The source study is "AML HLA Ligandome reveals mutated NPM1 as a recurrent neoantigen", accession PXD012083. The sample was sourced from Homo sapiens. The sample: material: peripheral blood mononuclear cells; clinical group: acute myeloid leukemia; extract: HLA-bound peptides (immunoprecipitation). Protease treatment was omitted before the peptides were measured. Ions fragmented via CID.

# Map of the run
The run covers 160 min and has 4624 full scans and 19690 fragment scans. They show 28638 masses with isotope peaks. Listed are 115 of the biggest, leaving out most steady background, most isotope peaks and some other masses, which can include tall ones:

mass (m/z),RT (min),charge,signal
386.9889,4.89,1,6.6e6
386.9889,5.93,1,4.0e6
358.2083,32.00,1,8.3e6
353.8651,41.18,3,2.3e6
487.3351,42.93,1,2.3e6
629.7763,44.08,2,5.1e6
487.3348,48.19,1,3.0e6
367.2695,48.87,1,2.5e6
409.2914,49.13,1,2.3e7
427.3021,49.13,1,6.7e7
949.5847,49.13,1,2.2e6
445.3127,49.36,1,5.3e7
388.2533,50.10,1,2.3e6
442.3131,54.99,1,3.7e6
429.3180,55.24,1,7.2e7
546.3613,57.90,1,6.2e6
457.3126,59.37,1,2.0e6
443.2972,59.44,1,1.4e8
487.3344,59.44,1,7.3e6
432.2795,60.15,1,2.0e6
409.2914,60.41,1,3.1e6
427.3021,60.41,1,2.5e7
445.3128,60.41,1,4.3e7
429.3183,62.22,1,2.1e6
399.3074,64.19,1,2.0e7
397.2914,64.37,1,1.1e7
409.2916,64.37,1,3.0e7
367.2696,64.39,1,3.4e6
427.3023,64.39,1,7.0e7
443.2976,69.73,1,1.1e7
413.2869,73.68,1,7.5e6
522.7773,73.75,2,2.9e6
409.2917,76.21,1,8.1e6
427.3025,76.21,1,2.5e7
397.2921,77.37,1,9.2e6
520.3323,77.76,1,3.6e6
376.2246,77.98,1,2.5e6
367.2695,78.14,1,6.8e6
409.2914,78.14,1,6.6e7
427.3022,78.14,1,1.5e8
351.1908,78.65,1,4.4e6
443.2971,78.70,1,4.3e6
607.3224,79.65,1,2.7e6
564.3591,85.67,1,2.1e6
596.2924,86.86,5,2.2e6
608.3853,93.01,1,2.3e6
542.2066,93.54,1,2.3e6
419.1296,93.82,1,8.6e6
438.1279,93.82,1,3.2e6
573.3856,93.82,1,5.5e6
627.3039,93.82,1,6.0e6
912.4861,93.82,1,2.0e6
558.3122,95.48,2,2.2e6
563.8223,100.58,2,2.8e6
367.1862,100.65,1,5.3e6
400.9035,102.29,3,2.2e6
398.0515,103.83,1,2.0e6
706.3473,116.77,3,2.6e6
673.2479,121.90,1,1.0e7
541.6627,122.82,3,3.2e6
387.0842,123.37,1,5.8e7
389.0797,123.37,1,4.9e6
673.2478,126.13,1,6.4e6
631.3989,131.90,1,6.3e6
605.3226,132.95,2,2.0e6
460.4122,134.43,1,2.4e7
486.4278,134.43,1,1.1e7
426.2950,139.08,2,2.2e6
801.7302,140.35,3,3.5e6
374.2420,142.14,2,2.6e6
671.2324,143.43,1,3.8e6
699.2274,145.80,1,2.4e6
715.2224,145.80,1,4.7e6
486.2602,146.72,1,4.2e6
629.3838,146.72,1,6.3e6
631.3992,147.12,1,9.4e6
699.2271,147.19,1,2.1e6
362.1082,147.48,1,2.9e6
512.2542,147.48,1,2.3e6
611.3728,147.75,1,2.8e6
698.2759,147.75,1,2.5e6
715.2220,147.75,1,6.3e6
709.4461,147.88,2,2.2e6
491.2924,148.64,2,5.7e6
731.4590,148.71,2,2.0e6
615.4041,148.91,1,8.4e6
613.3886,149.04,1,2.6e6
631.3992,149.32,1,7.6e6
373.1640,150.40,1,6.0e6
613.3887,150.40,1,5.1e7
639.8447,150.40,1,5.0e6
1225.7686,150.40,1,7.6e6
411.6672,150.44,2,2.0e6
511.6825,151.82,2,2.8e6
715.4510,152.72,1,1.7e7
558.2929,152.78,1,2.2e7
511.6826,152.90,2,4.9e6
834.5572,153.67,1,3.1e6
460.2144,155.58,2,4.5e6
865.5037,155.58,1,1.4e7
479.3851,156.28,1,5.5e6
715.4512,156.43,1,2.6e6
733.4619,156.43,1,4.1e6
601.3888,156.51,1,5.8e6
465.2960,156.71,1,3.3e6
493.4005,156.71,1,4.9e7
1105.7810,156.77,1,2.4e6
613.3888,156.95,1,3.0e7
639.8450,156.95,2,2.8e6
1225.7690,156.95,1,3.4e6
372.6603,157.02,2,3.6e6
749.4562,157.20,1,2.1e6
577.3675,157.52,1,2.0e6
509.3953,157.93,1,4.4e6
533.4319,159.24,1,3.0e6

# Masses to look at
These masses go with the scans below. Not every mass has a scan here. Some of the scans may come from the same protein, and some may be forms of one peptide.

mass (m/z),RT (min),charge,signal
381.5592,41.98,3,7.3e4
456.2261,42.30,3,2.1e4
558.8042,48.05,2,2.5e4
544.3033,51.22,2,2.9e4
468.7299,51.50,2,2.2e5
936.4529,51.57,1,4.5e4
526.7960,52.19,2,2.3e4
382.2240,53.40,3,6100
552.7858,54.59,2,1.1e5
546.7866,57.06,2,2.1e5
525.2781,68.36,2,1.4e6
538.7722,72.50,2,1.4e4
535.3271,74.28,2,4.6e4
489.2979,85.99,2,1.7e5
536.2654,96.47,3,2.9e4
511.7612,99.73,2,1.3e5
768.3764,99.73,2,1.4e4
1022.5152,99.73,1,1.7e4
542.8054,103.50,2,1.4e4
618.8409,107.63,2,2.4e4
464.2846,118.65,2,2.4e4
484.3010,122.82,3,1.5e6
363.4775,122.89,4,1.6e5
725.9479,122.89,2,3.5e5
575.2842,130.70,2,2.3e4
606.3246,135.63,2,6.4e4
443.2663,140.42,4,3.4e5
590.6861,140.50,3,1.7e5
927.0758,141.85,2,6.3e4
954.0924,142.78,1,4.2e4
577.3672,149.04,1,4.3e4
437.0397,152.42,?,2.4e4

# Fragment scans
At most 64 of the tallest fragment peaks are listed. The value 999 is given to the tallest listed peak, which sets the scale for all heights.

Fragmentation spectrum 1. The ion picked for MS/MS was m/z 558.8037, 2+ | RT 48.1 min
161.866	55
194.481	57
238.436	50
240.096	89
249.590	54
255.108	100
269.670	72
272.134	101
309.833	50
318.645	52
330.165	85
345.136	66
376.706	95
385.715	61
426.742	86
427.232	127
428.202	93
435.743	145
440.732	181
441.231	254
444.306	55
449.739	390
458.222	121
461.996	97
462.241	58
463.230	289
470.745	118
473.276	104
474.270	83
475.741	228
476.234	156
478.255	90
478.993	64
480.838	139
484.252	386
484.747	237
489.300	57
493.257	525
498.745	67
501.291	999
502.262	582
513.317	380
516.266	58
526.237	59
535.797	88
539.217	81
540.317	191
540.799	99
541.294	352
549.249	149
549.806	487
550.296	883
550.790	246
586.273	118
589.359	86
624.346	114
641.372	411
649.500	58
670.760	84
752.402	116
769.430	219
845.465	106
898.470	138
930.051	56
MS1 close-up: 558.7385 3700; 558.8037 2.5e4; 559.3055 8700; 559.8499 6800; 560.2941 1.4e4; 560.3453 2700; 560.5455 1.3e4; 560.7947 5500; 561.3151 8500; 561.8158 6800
Peak assignments:
  476.234 y4
  845.465 y7
  501.291 y8²⁺
  272.134 b2
  513.317 b4
  641.372 b5
  769.430 b6
  898.470 b7
  449.739 b7²⁺
  493.257 b8²⁺
  330.165 y3-H2O
  458.222 y4-H2O
  586.273 y5-H2O
  255.108 b2-NH3
  624.346 b5-NH3
  752.402 b6-NH3
  376.706 b6-NH3²⁺
  440.732 b7-H2O²⁺
  441.231 b7-NH3²⁺
  484.252 b8-H2O²⁺
  484.747 b8-NH3²⁺
  549.806 precursor-H2O²⁺
  550.296 precursor-NH3²⁺
Top candidate: DRKIQQESL [99%]
Source protein: Transport and Golgi organization protein 1 homolog (MIA3, Q5JRA6)

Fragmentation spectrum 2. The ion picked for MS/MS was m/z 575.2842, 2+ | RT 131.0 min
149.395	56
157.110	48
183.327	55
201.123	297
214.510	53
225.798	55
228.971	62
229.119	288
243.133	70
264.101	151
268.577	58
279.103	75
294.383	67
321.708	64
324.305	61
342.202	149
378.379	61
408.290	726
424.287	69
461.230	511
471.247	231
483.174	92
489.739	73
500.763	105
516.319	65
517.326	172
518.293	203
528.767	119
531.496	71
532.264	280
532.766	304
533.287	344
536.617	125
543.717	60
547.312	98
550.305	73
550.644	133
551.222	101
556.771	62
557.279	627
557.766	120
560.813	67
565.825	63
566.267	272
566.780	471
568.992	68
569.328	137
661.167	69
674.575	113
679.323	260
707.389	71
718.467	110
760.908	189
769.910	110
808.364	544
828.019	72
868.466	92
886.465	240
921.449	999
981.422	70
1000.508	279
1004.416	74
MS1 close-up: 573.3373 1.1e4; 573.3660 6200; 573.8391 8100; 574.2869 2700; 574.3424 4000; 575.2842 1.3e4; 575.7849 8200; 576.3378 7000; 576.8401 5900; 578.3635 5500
Peak assignments:
  264.101 y2
  551.222 y4
  679.323 y5
  808.364 y6
  921.449 y7
  461.230 y7²⁺
  229.119 b2
  342.202 b3
  471.247 b4
  886.465 b7
  1000.508 b8
  500.763 b8²⁺
  868.466 b7-H2O
  201.123 a2
  243.133 int(LE)
Top candidate: DILEKTWNM [99%]
Source protein: Threonine synthase-like 1 (THNSL1, Q8IYQ7)

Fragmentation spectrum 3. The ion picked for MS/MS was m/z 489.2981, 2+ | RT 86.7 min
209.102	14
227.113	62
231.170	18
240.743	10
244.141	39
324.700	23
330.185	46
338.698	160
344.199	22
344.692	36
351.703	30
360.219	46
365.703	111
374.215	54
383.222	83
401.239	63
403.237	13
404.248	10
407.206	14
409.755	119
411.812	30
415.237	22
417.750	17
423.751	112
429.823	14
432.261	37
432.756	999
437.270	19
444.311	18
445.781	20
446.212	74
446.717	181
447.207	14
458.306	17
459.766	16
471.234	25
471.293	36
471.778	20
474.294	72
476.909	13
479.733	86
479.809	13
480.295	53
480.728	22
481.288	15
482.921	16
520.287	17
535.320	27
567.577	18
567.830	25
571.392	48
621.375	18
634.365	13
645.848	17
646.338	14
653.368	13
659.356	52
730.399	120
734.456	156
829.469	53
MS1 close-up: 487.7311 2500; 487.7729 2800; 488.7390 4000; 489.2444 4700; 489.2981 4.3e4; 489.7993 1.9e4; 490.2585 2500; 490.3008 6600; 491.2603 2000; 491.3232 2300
Peak assignments:
  231.170 y2
  458.306 y4
  571.392 y5
  734.456 y6
  445.781 y7²⁺
  244.141 b2
  407.206 b3
  520.287 b4
  338.698 b5²⁺
  374.215 b6²⁺
  423.751 b7²⁺
  437.270 y7-NH3²⁺
  227.113 b2-NH3
  659.356 b5-NH3
  330.185 b5-NH3²⁺
  730.399 b6-NH3
  365.703 b6-NH3²⁺
  829.469 b7-NH3
  415.237 b7-NH3²⁺
  480.295 precursor-H2O²⁺
Top candidate: SRYLRAVL [99%]
Source protein: CREB/ATF bZIP transcription factor (CREBZF, Q9NS37)

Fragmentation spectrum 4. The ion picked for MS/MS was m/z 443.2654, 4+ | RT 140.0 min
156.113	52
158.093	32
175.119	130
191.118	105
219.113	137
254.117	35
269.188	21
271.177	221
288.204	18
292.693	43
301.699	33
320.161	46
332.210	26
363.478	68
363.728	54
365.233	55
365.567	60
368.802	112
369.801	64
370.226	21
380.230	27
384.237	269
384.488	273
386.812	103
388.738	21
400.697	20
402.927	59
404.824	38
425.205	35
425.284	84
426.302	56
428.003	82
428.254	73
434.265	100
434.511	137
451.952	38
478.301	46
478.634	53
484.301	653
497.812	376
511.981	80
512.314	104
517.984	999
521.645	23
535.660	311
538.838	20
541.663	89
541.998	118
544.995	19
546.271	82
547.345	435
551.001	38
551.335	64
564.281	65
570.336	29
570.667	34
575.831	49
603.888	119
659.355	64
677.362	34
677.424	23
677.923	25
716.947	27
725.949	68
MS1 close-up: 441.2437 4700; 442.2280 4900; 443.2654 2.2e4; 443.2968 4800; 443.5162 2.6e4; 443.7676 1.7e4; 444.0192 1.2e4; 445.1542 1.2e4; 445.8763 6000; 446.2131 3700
Peak assignments:
  301.699 y5²⁺
  370.226 y6²⁺
  497.812 y8²⁺
  332.210 y8³⁺
  547.345 y9²⁺
  365.233 y9³⁺
  603.888 y10²⁺
  402.927 y10³⁺
  677.424 y11²⁺
  451.952 y11³⁺
  725.949 y12²⁺
  484.301 y12³⁺
  363.478 y12⁴⁺
  517.984 y13³⁺
  388.738 y13⁴⁺
  541.663 y14³⁺
  219.113 b2
  320.161 b3
  564.281 b5
  677.362 b6
  551.001 b14³⁺
  292.693 y5-H2O²⁺
  538.838 y9-NH3²⁺
  716.947 y12-H2O²⁺
  546.271 b5-H2O
  659.355 b6-H2O
  575.831 b10-H2O²⁺
  191.118 a2
  363.728 y12⁴⁺ M+1
  365.567 y9³⁺ M+1
  541.998 y14³⁺ M+1
  551.335 b14³⁺ M+1
  677.923 y11²⁺ M+1
Top candidate: FATPFLVVRHQLLKT [99%]
Source protein: Cytochrome c oxidase subunit 7C, mitochondrial (COX7C, P15954)

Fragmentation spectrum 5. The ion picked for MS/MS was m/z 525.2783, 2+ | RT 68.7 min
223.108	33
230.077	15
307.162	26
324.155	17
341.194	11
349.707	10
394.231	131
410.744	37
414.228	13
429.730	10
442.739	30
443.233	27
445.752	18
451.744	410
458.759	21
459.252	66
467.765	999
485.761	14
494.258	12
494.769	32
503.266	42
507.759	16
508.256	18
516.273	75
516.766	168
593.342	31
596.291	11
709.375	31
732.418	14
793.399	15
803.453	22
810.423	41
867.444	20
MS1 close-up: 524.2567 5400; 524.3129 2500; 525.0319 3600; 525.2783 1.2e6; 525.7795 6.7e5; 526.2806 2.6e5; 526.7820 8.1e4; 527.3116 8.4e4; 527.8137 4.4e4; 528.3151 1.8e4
Peak assignments:
  223.108 y2
  324.155 y3
  593.342 y5
  410.744 y7²⁺
  467.765 y8²⁺
  230.077 b2
  307.162 b5²⁺
  414.228 b7²⁺
  442.739 b8²⁺
  732.418 y6-NH3
  803.453 y7-NH3
  458.759 y8-H2O²⁺
  459.252 y8-NH3²⁺
  596.291 b5-NH3
  709.375 b6-NH3
  810.423 b7-NH3
  867.444 b8-NH3
  516.273 precursor-H2O²⁺
  516.766 precursor-NH3²⁺
Top candidate: DNARRLTGF [99%]
Source protein: Glutamine synthetase (GLUL, P15104)

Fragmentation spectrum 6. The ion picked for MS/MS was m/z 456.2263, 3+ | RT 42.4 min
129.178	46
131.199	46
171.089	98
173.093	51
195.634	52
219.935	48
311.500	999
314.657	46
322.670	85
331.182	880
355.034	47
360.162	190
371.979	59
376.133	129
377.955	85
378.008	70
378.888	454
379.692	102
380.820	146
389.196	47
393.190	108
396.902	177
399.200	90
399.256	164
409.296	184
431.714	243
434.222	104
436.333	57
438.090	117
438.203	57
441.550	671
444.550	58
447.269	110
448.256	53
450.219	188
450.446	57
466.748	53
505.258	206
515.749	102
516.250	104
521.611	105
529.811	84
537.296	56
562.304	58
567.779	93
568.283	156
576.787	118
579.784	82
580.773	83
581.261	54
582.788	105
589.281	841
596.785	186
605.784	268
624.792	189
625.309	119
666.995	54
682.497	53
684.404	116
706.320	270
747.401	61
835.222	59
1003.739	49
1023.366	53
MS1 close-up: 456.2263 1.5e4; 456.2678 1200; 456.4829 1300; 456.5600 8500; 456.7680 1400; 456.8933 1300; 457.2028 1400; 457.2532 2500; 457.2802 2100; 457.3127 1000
Peak assignments:
  434.222 y3
  505.258 y4
  331.182 y5²⁺
  466.748 y7²⁺
  173.093 b2
  706.320 b6
  431.714 b7²⁺
  596.785 b10²⁺
  322.670 y5-NH3²⁺
  379.692 y6-H2O²⁺
  515.749 y8-NH3²⁺
  589.281 y9-NH3²⁺
  516.250 y8-NH3²⁺ M+1
Top candidate: TAFDRDRAMQR [99%]
Source protein: E3 ubiquitin-protein ligase TRIP12 (TRIP12, Q14669)

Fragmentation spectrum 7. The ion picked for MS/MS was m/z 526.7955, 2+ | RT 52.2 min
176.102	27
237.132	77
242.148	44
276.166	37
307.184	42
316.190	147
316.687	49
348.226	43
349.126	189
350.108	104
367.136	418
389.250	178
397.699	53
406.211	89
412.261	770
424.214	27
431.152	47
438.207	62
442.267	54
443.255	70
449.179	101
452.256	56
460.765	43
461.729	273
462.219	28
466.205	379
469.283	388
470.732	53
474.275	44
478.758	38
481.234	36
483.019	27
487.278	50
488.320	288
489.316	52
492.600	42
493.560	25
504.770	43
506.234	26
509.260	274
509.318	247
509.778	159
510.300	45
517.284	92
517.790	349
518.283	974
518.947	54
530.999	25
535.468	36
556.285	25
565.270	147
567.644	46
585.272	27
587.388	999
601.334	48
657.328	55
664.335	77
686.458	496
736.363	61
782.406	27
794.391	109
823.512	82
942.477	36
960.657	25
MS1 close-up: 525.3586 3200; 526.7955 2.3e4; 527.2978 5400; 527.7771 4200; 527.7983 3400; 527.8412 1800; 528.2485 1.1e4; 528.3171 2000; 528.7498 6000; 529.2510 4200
Peak assignments:
  276.166 y2
  389.250 y3
  488.320 y4
  587.388 y5
  686.458 y6
  823.512 y7
  412.261 y7²⁺
  469.283 y8²⁺
  367.136 b3
  466.205 b4
  565.270 b5
  664.335 b6
  460.765 y8-NH3²⁺
  349.126 b3-H2O
  350.108 b3-NH3
  449.179 b4-NH3
  438.207 a4
  517.790 precursor-H2O²⁺
  518.283 precursor-NH3²⁺
Top candidate: DNHVVVLTR [99%]
Source protein: Serine/threonine-protein kinase Nek9 (NEK9, Q8TD19)

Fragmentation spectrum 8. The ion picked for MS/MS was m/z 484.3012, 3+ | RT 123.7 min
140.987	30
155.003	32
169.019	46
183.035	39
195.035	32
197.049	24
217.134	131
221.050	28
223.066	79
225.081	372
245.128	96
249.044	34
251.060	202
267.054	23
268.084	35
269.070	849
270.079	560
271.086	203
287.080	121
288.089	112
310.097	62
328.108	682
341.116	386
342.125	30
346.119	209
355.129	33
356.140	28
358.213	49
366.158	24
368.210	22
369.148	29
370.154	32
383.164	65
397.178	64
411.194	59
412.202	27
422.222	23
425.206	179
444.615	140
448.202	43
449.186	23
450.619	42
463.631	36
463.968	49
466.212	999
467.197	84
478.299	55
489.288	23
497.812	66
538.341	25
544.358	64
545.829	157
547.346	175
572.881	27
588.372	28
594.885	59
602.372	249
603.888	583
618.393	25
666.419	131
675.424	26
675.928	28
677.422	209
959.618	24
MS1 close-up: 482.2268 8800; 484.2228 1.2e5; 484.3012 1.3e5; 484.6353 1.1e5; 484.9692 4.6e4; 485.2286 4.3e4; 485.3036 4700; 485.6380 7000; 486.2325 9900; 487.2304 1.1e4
Against scan 4, this peptide measures about 319.15 Da lighter. Recurring here: scan 4's y8²⁺, y9²⁺, y10²⁺ and y11²⁺. Moved by the same mass: scan 4's b5 to 245.128 (b2 here), b6 to 358.213 (b3 here).
Peak assignments:
  497.812 y8²⁺
  547.346 y9²⁺
  603.888 y10²⁺
  677.422 y11²⁺
  245.128 b2
  358.213 b3
  489.288 b8²⁺
  545.829 b9²⁺
  602.372 b10²⁺
  666.419 b11²⁺
  594.885 y10-H2O²⁺
  538.341 b5-H2O
  217.134 a2
  478.299 precursor-H2O³⁺
Top candidate: PFLVVRHQLLKT [99%]
Source protein: Cytochrome c oxidase subunit 7C, mitochondrial (COX7C, P15954)

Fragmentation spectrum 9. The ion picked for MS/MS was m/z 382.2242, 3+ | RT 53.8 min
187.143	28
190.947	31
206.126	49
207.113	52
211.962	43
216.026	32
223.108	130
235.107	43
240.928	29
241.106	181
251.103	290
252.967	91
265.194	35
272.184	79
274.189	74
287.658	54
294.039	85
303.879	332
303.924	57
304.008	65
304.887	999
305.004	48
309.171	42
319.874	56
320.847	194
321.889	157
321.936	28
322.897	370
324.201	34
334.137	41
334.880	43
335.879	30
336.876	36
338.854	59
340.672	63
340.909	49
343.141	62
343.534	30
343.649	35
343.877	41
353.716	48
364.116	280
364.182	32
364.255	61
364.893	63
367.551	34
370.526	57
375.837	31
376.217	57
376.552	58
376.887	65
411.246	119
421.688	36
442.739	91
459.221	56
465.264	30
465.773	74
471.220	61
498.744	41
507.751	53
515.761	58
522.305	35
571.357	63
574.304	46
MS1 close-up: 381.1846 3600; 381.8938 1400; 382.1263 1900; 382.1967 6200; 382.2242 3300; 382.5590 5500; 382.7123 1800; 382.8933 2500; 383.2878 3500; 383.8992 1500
Peak assignments:
  274.189 y2
  411.246 y3
  206.126 y3²⁺
  574.304 y4
  287.658 y4²⁺
  465.773 y7²⁺
  522.305 y8²⁺
  571.357 b5
  187.143 a2
  376.217 precursor-H2O³⁺
  376.552 precursor-NH3³⁺
  376.887 precursor-NH3³⁺ M+1
Top candidate: TIRSIYHVR [90%]
Source protein: Lariat debranching enzyme (DBR1, Q9UK59)

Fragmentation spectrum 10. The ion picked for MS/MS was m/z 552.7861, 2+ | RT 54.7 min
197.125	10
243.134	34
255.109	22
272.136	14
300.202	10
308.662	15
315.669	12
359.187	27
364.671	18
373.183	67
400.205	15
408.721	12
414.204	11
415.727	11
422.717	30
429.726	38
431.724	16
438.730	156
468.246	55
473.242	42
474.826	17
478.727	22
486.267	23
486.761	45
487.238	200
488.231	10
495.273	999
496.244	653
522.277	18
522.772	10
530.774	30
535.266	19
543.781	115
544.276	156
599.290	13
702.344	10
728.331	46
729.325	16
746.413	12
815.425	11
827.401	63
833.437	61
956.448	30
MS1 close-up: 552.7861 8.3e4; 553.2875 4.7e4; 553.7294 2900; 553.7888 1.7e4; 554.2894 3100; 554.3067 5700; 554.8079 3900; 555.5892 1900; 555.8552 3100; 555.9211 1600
Peak assignments:
  833.437 y7
  495.273 y8²⁺
  272.136 b2
  308.662 b5²⁺
  373.183 b6²⁺
  422.717 b7²⁺
  487.238 b8²⁺
  243.134 y2-H2O
  815.425 y7-H2O
  486.267 y8-H2O²⁺
  486.761 y8-NH3²⁺
  255.109 b2-NH3
  599.290 b5-NH3
  728.331 b6-NH3
  364.671 b6-NH3²⁺
  827.401 b7-NH3
  414.204 b7-NH3²⁺
  956.448 b8-NH3
  478.727 b8-NH3²⁺
  543.781 precursor-H2O²⁺
  544.276 precursor-NH3²⁺
Top candidate: DRSTREVEL [99%]
Source protein: Protein chibby homolog 1 (CBY1, Q9Y3M2)

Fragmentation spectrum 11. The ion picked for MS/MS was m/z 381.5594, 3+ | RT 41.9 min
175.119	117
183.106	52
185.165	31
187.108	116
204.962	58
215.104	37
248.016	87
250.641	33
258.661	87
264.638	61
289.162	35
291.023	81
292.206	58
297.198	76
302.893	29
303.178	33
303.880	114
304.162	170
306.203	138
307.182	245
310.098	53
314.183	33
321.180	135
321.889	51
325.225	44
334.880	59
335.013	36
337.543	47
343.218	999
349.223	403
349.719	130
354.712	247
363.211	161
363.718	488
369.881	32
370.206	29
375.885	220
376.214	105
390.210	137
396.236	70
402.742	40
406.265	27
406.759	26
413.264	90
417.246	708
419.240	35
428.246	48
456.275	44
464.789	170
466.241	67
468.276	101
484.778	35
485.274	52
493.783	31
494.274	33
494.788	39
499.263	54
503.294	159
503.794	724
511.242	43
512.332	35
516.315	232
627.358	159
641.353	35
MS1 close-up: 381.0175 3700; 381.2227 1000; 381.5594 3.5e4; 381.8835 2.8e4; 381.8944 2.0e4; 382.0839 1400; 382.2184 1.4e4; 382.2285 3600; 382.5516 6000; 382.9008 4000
Peak assignments:
  175.119 y1
  304.162 y2
  417.246 y3
  516.315 y4
  258.661 y4²⁺
  464.789 y7²⁺
  343.218 y8³⁺
  215.104 b2
  499.263 b4
  627.358 b5
  314.183 b5²⁺
  363.718 b6²⁺
  484.778 b8²⁺
  456.275 y7-NH3²⁺
  354.712 b6-H2O²⁺
  187.108 a2
  375.885 precursor-NH3³⁺
  413.264 int(RQK)
  512.332 int(VRQK)
Top candidate: DVRQKVLER [99%]
Source protein: Protein mono-ADP-ribosyltransferase PARP14 (PARP14, Q460N5)

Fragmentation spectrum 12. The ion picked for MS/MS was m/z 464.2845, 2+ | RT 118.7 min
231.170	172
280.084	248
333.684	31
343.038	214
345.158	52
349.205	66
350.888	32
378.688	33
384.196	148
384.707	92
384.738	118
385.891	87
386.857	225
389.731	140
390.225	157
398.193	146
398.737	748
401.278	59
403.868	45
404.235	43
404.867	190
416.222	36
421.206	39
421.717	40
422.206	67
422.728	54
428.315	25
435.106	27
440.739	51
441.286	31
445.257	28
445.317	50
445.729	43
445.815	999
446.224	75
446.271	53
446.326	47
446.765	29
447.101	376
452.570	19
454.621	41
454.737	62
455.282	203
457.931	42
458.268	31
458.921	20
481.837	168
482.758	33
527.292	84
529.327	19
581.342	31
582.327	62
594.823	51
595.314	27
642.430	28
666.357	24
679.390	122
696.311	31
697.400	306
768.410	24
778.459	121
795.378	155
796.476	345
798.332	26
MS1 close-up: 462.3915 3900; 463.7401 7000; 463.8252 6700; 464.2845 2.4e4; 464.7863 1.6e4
Peak assignments:
  231.170 y2
  401.278 y4
  529.327 y5
  642.430 y6
  527.292 b4
  697.400 b6
  349.205 b6²⁺
  796.476 b7
  398.737 b7²⁺
  679.390 b6-H2O
  778.459 b7-H2O
  389.731 b7-H2O²⁺
  390.225 b7-NH3²⁺
  455.282 precursor-H2O²⁺
Top candidate: ERLQGLVL [95%]
Source protein: Serine/threonine-protein kinase Nek9 (NEK9, Q8TD19)

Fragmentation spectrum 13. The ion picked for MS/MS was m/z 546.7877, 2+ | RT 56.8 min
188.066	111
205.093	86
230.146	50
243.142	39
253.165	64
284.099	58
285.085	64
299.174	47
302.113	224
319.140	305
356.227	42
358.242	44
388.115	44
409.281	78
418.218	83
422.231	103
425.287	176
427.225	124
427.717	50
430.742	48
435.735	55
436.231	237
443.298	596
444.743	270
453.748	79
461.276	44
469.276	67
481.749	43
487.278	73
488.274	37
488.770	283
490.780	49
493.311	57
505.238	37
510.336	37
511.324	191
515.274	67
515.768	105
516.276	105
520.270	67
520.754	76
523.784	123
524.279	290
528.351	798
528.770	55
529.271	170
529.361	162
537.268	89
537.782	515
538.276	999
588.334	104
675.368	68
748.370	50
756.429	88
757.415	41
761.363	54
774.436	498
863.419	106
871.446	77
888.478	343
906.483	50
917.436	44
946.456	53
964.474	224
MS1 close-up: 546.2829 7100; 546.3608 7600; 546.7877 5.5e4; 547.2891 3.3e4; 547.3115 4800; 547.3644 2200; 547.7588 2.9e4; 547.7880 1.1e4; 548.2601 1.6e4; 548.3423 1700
Peak assignments:
  319.140 y2
  505.238 y4
  863.419 y7
  964.474 y8
  230.146 b2
  358.242 b3
  487.278 b4
  588.334 b5
  675.368 b6
  774.436 b7
  888.478 b8
  444.743 b8²⁺
  302.113 y2-NH3
  946.456 y8-H2O
  469.276 b4-H2O
  756.429 b7-H2O
  757.415 b7-NH3
  871.446 b8-NH3
  435.735 b8-H2O²⁺
  436.231 b8-NH3²⁺
  537.782 precursor-H2O²⁺
  538.276 precursor-NH3²⁺
Top candidate: KTKETSVNW [99%]
Source protein: Double-stranded RNA-specific adenosine deaminase (ADAR, P55265)

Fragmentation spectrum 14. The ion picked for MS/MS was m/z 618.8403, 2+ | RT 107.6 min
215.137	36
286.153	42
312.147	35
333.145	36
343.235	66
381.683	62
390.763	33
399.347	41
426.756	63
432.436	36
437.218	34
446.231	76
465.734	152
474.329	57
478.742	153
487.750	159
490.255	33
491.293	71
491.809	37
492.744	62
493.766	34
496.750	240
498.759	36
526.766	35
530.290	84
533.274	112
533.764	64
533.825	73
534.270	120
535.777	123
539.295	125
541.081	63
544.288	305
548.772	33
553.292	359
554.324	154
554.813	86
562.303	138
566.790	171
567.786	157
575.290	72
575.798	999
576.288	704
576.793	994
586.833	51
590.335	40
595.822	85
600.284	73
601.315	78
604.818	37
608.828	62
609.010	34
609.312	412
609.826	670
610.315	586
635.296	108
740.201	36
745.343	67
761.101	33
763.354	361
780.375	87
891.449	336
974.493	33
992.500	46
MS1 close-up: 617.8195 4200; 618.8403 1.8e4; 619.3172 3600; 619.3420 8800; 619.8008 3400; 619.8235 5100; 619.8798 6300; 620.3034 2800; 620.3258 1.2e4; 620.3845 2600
Peak assignments:
  474.329 y4
  554.324 y8²⁺
  286.153 b2
  635.296 b4
  763.354 b5
  891.449 b6
  446.231 b6²⁺
  992.500 b7
  496.750 b7²⁺
  553.292 b8²⁺
  745.343 b5-H2O
  437.218 b6-H2O²⁺
  974.493 b7-H2O
  487.750 b7-H2O²⁺
  544.288 b8-H2O²⁺
  609.826 precursor-H2O²⁺
  343.235 int(KTL)
Top candidate: ERYWQKTLL [99%]
Source protein: Plexin-D1 (PLXND1, Q9Y4D7)

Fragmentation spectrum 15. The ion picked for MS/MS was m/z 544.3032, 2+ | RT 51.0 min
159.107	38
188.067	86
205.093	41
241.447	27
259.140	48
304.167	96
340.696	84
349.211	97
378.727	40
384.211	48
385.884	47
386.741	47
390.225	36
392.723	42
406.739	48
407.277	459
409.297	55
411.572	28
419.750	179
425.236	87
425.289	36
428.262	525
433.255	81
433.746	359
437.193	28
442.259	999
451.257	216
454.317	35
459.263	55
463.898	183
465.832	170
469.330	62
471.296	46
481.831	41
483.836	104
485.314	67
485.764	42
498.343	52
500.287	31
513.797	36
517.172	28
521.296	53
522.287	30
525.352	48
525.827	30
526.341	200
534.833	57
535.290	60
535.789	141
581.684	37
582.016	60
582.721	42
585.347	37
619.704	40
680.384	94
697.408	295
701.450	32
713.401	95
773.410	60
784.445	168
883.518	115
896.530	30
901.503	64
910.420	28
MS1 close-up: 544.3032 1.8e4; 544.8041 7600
Peak assignments:
  205.093 y1
  304.167 y2
  773.410 y6
  901.503 y7
  451.257 y7²⁺
  471.296 b4
  585.347 b5
  713.401 b6
  784.445 b7
  392.723 b7²⁺
  883.518 b8
  442.259 b8²⁺
  384.211 b7-NH3²⁺
  433.255 b8-H2O²⁺
  433.746 b8-NH3²⁺
  535.290 precursor-H2O²⁺
  535.789 precursor-NH3²⁺
Top candidate: SVKRNQAVW [99%]
Source protein: NF-X1-type zinc finger protein NFXL1 (NFXL1, Q6ZNB6)

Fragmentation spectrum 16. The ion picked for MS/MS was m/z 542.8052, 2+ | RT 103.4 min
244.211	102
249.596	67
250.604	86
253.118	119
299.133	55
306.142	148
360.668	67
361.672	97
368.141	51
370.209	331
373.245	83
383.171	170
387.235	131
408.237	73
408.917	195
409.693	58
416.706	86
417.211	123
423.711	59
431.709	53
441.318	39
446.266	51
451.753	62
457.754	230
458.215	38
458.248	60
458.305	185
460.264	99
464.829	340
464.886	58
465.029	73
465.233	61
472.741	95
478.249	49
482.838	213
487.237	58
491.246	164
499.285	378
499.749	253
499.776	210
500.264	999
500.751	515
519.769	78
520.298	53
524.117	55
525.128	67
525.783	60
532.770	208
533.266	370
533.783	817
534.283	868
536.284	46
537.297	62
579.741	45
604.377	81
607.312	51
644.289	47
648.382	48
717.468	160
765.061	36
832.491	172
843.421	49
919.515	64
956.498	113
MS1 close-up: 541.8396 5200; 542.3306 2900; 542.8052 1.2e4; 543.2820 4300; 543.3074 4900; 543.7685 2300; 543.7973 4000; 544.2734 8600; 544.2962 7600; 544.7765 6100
Peak assignments:
  253.118 y2
  368.141 y3
  644.289 y5
  843.421 y7
  956.498 y8
  441.318 b4
  604.377 b5
  717.468 b6
  832.491 b7
  919.515 b8
  460.264 b8²⁺
  408.237 b7-NH3²⁺
  451.753 b8-NH3²⁺
  534.283 precursor-NH3²⁺
Top candidate: KIKAYIDSF [99%]
Source protein: Aspartate--tRNA ligase, cytoplasmic (DARS1, P14868)

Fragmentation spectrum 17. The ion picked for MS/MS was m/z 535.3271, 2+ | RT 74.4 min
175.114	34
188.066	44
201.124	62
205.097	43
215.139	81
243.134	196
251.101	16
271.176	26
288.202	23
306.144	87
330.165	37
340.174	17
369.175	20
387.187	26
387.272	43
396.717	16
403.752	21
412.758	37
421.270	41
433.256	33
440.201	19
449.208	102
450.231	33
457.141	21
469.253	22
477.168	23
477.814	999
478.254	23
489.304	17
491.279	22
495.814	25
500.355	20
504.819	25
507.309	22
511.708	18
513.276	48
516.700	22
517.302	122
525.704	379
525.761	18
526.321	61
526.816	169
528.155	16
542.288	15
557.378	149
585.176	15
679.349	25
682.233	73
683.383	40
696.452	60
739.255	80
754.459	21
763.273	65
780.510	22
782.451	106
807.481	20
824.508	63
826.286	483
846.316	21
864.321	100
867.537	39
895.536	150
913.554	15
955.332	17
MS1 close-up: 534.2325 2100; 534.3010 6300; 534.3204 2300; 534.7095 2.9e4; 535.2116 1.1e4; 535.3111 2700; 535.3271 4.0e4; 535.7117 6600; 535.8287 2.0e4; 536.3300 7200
Peak assignments:
  288.202 y2
  387.272 y3
  500.355 y4
  557.378 y5
  421.270 y7²⁺
  477.814 y8²⁺
  513.276 b4
  683.383 b6
  782.451 b7
  895.536 b8
  271.176 y2-NH3
  696.452 y6-NH3
  824.508 y7-NH3
  412.758 y7-NH3²⁺
  201.124 a2
  754.459 a7
  867.537 a8
  526.321 precursor-H2O²⁺
  526.816 precursor-NH3²⁺
Top candidate: DIQRGLVLR [99%]
Source protein: ATP-dependent 6-phosphofructokinase, liver type (PFKL, P17858)

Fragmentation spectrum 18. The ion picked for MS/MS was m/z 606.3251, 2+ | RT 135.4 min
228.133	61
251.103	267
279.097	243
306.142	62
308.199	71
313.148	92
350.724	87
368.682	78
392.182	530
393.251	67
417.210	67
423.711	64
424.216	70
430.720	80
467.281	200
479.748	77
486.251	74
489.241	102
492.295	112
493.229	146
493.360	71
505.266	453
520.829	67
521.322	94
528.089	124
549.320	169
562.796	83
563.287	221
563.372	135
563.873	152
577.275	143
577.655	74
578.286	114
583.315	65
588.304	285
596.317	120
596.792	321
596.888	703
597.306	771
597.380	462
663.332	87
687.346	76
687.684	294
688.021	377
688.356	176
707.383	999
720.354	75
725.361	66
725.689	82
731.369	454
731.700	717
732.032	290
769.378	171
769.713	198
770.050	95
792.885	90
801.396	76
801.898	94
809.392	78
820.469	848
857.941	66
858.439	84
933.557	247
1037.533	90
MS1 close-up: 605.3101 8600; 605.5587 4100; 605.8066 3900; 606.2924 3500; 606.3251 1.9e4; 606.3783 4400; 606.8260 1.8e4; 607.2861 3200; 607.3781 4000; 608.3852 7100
Peak assignments:
  492.295 y4
  549.320 y5
  707.383 y7
  820.469 y8
  933.557 y9
  467.281 y9²⁺
  279.097 b2
  392.182 b3
  505.266 b4
  663.332 b6
  720.354 b7
  1037.533 b10
  588.304 b5-H2O
  251.103 a2
Top candidate: DYIITGGGFLR [99%]
Source protein: Protein mono-ADP-ribosyltransferase PARP14 (PARP14, Q460N5)

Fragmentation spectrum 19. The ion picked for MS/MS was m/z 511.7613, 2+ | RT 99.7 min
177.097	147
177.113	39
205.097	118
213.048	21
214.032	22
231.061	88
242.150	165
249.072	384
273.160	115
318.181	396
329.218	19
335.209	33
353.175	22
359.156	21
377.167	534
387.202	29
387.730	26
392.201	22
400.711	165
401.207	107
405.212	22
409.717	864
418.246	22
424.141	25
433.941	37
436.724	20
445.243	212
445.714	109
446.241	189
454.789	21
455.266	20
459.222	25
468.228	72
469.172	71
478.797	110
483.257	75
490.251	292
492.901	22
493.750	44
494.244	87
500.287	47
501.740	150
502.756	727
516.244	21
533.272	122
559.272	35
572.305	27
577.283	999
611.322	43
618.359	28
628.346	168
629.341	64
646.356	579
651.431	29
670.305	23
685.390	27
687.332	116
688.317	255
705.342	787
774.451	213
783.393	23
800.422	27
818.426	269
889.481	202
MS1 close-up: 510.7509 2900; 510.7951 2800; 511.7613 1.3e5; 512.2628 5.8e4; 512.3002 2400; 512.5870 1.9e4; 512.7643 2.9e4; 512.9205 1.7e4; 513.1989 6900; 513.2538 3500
Peak assignments:
  249.072 y2
  377.167 y3
  490.251 y4
  577.283 y5
  705.342 y6
  353.175 y6²⁺
  818.426 y7
  409.717 y7²⁺
  205.097 b2
  318.181 b3
  446.241 b4
  533.272 b5
  646.356 b6
  774.451 b7
  387.730 b7²⁺
  889.481 b8
  445.243 b8²⁺
  231.061 y2-H2O
  359.156 y3-H2O
  559.272 y5-H2O
  687.332 y6-H2O
  688.317 y6-NH3
  800.422 y7-H2O
  400.711 y7-H2O²⁺
  401.207 y7-NH3²⁺
  516.244 b5-NH3
  628.346 b6-H2O
  418.246 a4
  618.359 a6
  502.756 precursor-H2O²⁺
  242.150 int(IQ)
  329.218 int(SLK)
Top candidate: GFIQSLKDD [99%]
Source protein: Immunoglobulin G-binding protein A (spa, P38507, Staphylococcus aureus), a common contaminant

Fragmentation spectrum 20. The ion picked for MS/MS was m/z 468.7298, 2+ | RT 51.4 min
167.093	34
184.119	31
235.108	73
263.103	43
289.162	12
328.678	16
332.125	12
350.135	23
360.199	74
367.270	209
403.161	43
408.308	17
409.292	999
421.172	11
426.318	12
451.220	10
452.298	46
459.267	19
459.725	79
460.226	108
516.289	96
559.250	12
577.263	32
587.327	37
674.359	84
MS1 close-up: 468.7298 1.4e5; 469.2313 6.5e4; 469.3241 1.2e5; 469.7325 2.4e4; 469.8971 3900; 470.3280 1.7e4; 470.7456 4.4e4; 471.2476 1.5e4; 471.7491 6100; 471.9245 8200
Peak assignments:
  289.162 y2
  360.199 y3
  459.267 y4
  516.289 y5
  587.327 y6
  674.359 y7
  263.103 b2
  350.135 b3
  421.172 b4
  577.263 b6
  328.678 y7-H2O²⁺
  332.125 b3-H2O
  403.161 b4-H2O
  559.250 b6-H2O
  235.108 a2
  459.725 precursor-H2O²⁺
Top candidate: DFSAGVANR [99%]
Source protein: Glutamine synthetase (GLUL, P15104)

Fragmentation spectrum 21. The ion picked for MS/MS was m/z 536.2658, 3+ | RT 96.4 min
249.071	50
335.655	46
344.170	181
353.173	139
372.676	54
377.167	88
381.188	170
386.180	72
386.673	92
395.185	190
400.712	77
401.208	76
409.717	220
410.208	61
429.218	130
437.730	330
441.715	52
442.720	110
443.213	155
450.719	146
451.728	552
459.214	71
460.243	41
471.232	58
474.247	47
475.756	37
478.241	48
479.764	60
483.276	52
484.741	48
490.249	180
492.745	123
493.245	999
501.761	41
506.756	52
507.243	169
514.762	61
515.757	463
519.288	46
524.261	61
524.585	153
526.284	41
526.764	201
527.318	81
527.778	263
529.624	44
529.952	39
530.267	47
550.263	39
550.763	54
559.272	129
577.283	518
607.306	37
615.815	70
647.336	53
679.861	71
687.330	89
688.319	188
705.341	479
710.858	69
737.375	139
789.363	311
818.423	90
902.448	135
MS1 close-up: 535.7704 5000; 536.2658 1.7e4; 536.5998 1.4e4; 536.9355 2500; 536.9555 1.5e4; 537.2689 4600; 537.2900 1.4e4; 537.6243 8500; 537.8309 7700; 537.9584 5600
Compared with scan 19, the neutral mass is about 584.27 Da heavier. The peaks in common include scan 19's y2, y3, y4, y5, y6, y6²⁺, y7 and y7²⁺. Moved by the same mass, divided by the ion's charge: scan 19's b2 to 789.363 (b7 here), b3 to 902.448 (b8 here), b7²⁺ to 679.861 (b12²⁺ here), b8²⁺ to 737.375 (b13²⁺ here).
Peak assignments:
  249.071 y2
  377.167 y3
  490.249 y4
  577.283 y5
  705.341 y6
  353.173 y6²⁺
  818.423 y7
  409.717 y7²⁺
  710.858 y12²⁺
  471.232 b4
  789.363 b7
  395.185 b7²⁺
  902.448 b8
  451.728 b8²⁺
  515.757 b9²⁺
  559.272 b10²⁺
  615.815 b11²⁺
  679.861 b12²⁺
  737.375 b13²⁺
  687.330 y6-H2O
  688.319 y6-NH3
  344.170 y6-H2O²⁺
  400.712 y7-H2O²⁺
  474.247 y8-H2O²⁺
  386.180 b7-H2O²⁺
  386.673 b7-NH3²⁺
  442.720 b8-H2O²⁺
  443.213 b8-NH3²⁺
  506.756 b9-H2O²⁺
  507.243 b9-NH3²⁺
  550.263 b10-H2O²⁺
  550.763 b10-NH3²⁺
  607.306 b11-NH3²⁺
Top candidate: ADQRNGFIQSLKDD [99%]
Source protein: Immunoglobulin G-binding protein A (spa, P38507, Staphylococcus aureus), a common contaminant

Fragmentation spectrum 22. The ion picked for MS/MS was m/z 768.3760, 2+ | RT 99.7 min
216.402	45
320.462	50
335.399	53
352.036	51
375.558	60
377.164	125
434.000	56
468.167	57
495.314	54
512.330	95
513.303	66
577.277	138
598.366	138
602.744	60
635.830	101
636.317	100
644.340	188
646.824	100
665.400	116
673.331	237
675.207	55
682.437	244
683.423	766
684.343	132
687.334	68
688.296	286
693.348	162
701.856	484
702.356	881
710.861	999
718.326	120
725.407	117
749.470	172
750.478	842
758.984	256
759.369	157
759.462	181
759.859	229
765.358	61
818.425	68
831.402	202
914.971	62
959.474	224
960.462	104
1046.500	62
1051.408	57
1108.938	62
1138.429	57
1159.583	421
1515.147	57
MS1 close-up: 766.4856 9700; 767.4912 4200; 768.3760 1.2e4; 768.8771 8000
Compared with scan 21, the neutral mass is about 71.04 Da lighter. Recurring here: scan 21's y3, y5, y7 and y12²⁺. Shifted by that mass, divided by the ion's charge: that scan's b7 to 718.326 (b6 here), b8 to 831.402 (b7 here), b12²⁺ to 644.340 (b11²⁺ here), b13²⁺ to 701.856 (b12²⁺ here).
Peak assignments:
  377.164 y3
  577.277 y5
  818.425 y7
  646.824 y11²⁺
  710.861 y12²⁺
  718.326 b6
  831.402 b7
  959.474 b8
  1046.500 b9
  1159.583 b10
  644.340 b11²⁺
  701.856 b12²⁺
  687.334 y6-H2O
  702.356 y12-NH3²⁺
  635.830 b11-NH3²⁺
  693.348 b12-NH3²⁺
  759.369 precursor-H2O²⁺
  759.859 precursor-NH3²⁺
Top candidate: DQRNGFIQSLKDD [99%]
Source protein: Immunoglobulin G-binding protein A (spa, P38507, Staphylococcus aureus), a common contaminant

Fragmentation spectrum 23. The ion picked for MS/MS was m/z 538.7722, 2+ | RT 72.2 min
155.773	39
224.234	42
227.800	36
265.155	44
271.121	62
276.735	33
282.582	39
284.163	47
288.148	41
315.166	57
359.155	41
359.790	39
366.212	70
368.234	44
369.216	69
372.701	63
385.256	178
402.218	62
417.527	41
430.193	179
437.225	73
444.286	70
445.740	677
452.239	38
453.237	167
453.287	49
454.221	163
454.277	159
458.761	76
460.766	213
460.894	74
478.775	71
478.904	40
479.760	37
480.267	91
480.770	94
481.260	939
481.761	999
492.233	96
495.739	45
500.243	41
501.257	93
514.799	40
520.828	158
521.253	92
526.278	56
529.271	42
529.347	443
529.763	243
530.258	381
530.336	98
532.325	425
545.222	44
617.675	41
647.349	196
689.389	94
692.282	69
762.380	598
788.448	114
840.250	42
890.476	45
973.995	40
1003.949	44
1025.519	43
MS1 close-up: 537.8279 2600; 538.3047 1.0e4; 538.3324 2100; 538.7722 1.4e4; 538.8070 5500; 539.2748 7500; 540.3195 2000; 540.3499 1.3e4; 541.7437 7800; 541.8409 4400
Peak assignments:
  385.256 y3
  532.325 y4
  647.349 y5
  762.380 y6
  890.476 y7
  445.740 y7²⁺
  481.260 y8²⁺
  315.166 b3
  430.193 b4
  545.222 b5
  692.282 b6
  368.234 y3-NH3
  437.225 y7-NH3²⁺
  529.763 precursor-H2O²⁺
  530.258 precursor-NH3²⁺
  359.155 int(KDD)
  481.761 y8²⁺ M+1
Top candidate: DAKDDFPLR [99%]
Source protein: Histone deacetylase 9 (HDAC9, Q9UKV0) (or a close relative)

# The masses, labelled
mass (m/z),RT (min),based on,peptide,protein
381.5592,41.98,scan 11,DVRQKVLER,PARP14
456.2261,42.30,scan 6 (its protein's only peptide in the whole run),TAFDRDRAMQR,TRIP12 (rests on one peptide)
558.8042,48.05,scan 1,DRKIQQESL,MIA3
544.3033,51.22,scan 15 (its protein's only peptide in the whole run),SVKRNQAVW,NFXL1 (rests on one peptide)
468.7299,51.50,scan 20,DFSAGVANR,GLUL
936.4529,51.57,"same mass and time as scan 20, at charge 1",DFSAGVANR,GLUL
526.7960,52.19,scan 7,DNHVVVLTR,NEK9
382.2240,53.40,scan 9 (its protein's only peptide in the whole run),TIRSIYHVR,DBR1 (rests on one peptide)
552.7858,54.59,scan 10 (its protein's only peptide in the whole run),DRSTREVEL,CBY1 (rests on one peptide)
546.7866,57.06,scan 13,KTKETSVNW,ADAR
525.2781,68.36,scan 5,DNARRLTGF,GLUL
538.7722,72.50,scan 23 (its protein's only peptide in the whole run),DAKDDFPLR,HDAC9 (or a close relative) (rests on one peptide)
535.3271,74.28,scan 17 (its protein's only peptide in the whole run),DIQRGLVLR,PFKL (rests on one peptide)
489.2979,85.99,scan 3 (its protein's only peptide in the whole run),SRYLRAVL,CREBZF (rests on one peptide)
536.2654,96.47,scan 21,ADQRNGFIQSLKDD,"spa of Staphylococcus aureus, a contaminant"
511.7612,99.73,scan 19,GFIQSLKDD,"spa of Staphylococcus aureus, a contaminant"
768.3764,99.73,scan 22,DQRNGFIQSLKDD,"spa of Staphylococcus aureus, a contaminant"
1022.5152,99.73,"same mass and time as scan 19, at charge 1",GFIQSLKDD,"spa of Staphylococcus aureus, a contaminant"
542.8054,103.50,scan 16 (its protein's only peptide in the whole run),KIKAYIDSF,DARS1 (rests on one peptide)
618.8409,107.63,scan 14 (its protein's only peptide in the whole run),ERYWQKTLL,PLXND1 (rests on one peptide)
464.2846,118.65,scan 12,ERLQGLVL,NEK9
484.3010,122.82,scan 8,PFLVVRHQLLKT,COX7C
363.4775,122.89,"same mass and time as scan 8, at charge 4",PFLVVRHQLLKT,COX7C
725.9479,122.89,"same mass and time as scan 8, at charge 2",PFLVVRHQLLKT,COX7C
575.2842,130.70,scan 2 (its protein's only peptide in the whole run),DILEKTWNM,THNSL1 (rests on one peptide)
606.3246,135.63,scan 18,DYIITGGGFLR,PARP14
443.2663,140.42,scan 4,FATPFLVVRHQLLKT,COX7C
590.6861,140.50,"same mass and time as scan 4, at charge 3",FATPFLVVRHQLLKT,COX7C
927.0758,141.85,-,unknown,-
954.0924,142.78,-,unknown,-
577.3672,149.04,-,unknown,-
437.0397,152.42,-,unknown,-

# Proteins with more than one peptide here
- Scans 4 and 8: 2 peptides of Cytochrome c oxidase subunit 7C, mitochondrial (COX7C, P15954). These scans cover residues 49-63 of its 63 residues.
- Scans 5 and 20: 2 peptides of Glutamine synthetase (GLUL, P15104). These scans cover residues 295-303 and 311-319 of its 373 residues.
- Scans 7 and 12: 2 peptides of Serine/threonine-protein kinase Nek9 (NEK9, Q8TD19). These scans cover residues 489-497 and 900-907 of its 979 residues.
- Scans 11 and 18: 2 peptides of Protein mono-ADP-ribosyltransferase PARP14 (PARP14, Q460N5). These scans cover residues 62-70 and 1284-1294 of its 1801 residues.
- Scans 19, 21 and 22: 3 peptides of Immunoglobulin G-binding protein A (spa, P38507, Staphylococcus aureus), a common contaminant. These scans cover residues 58-71 of its 508 residues.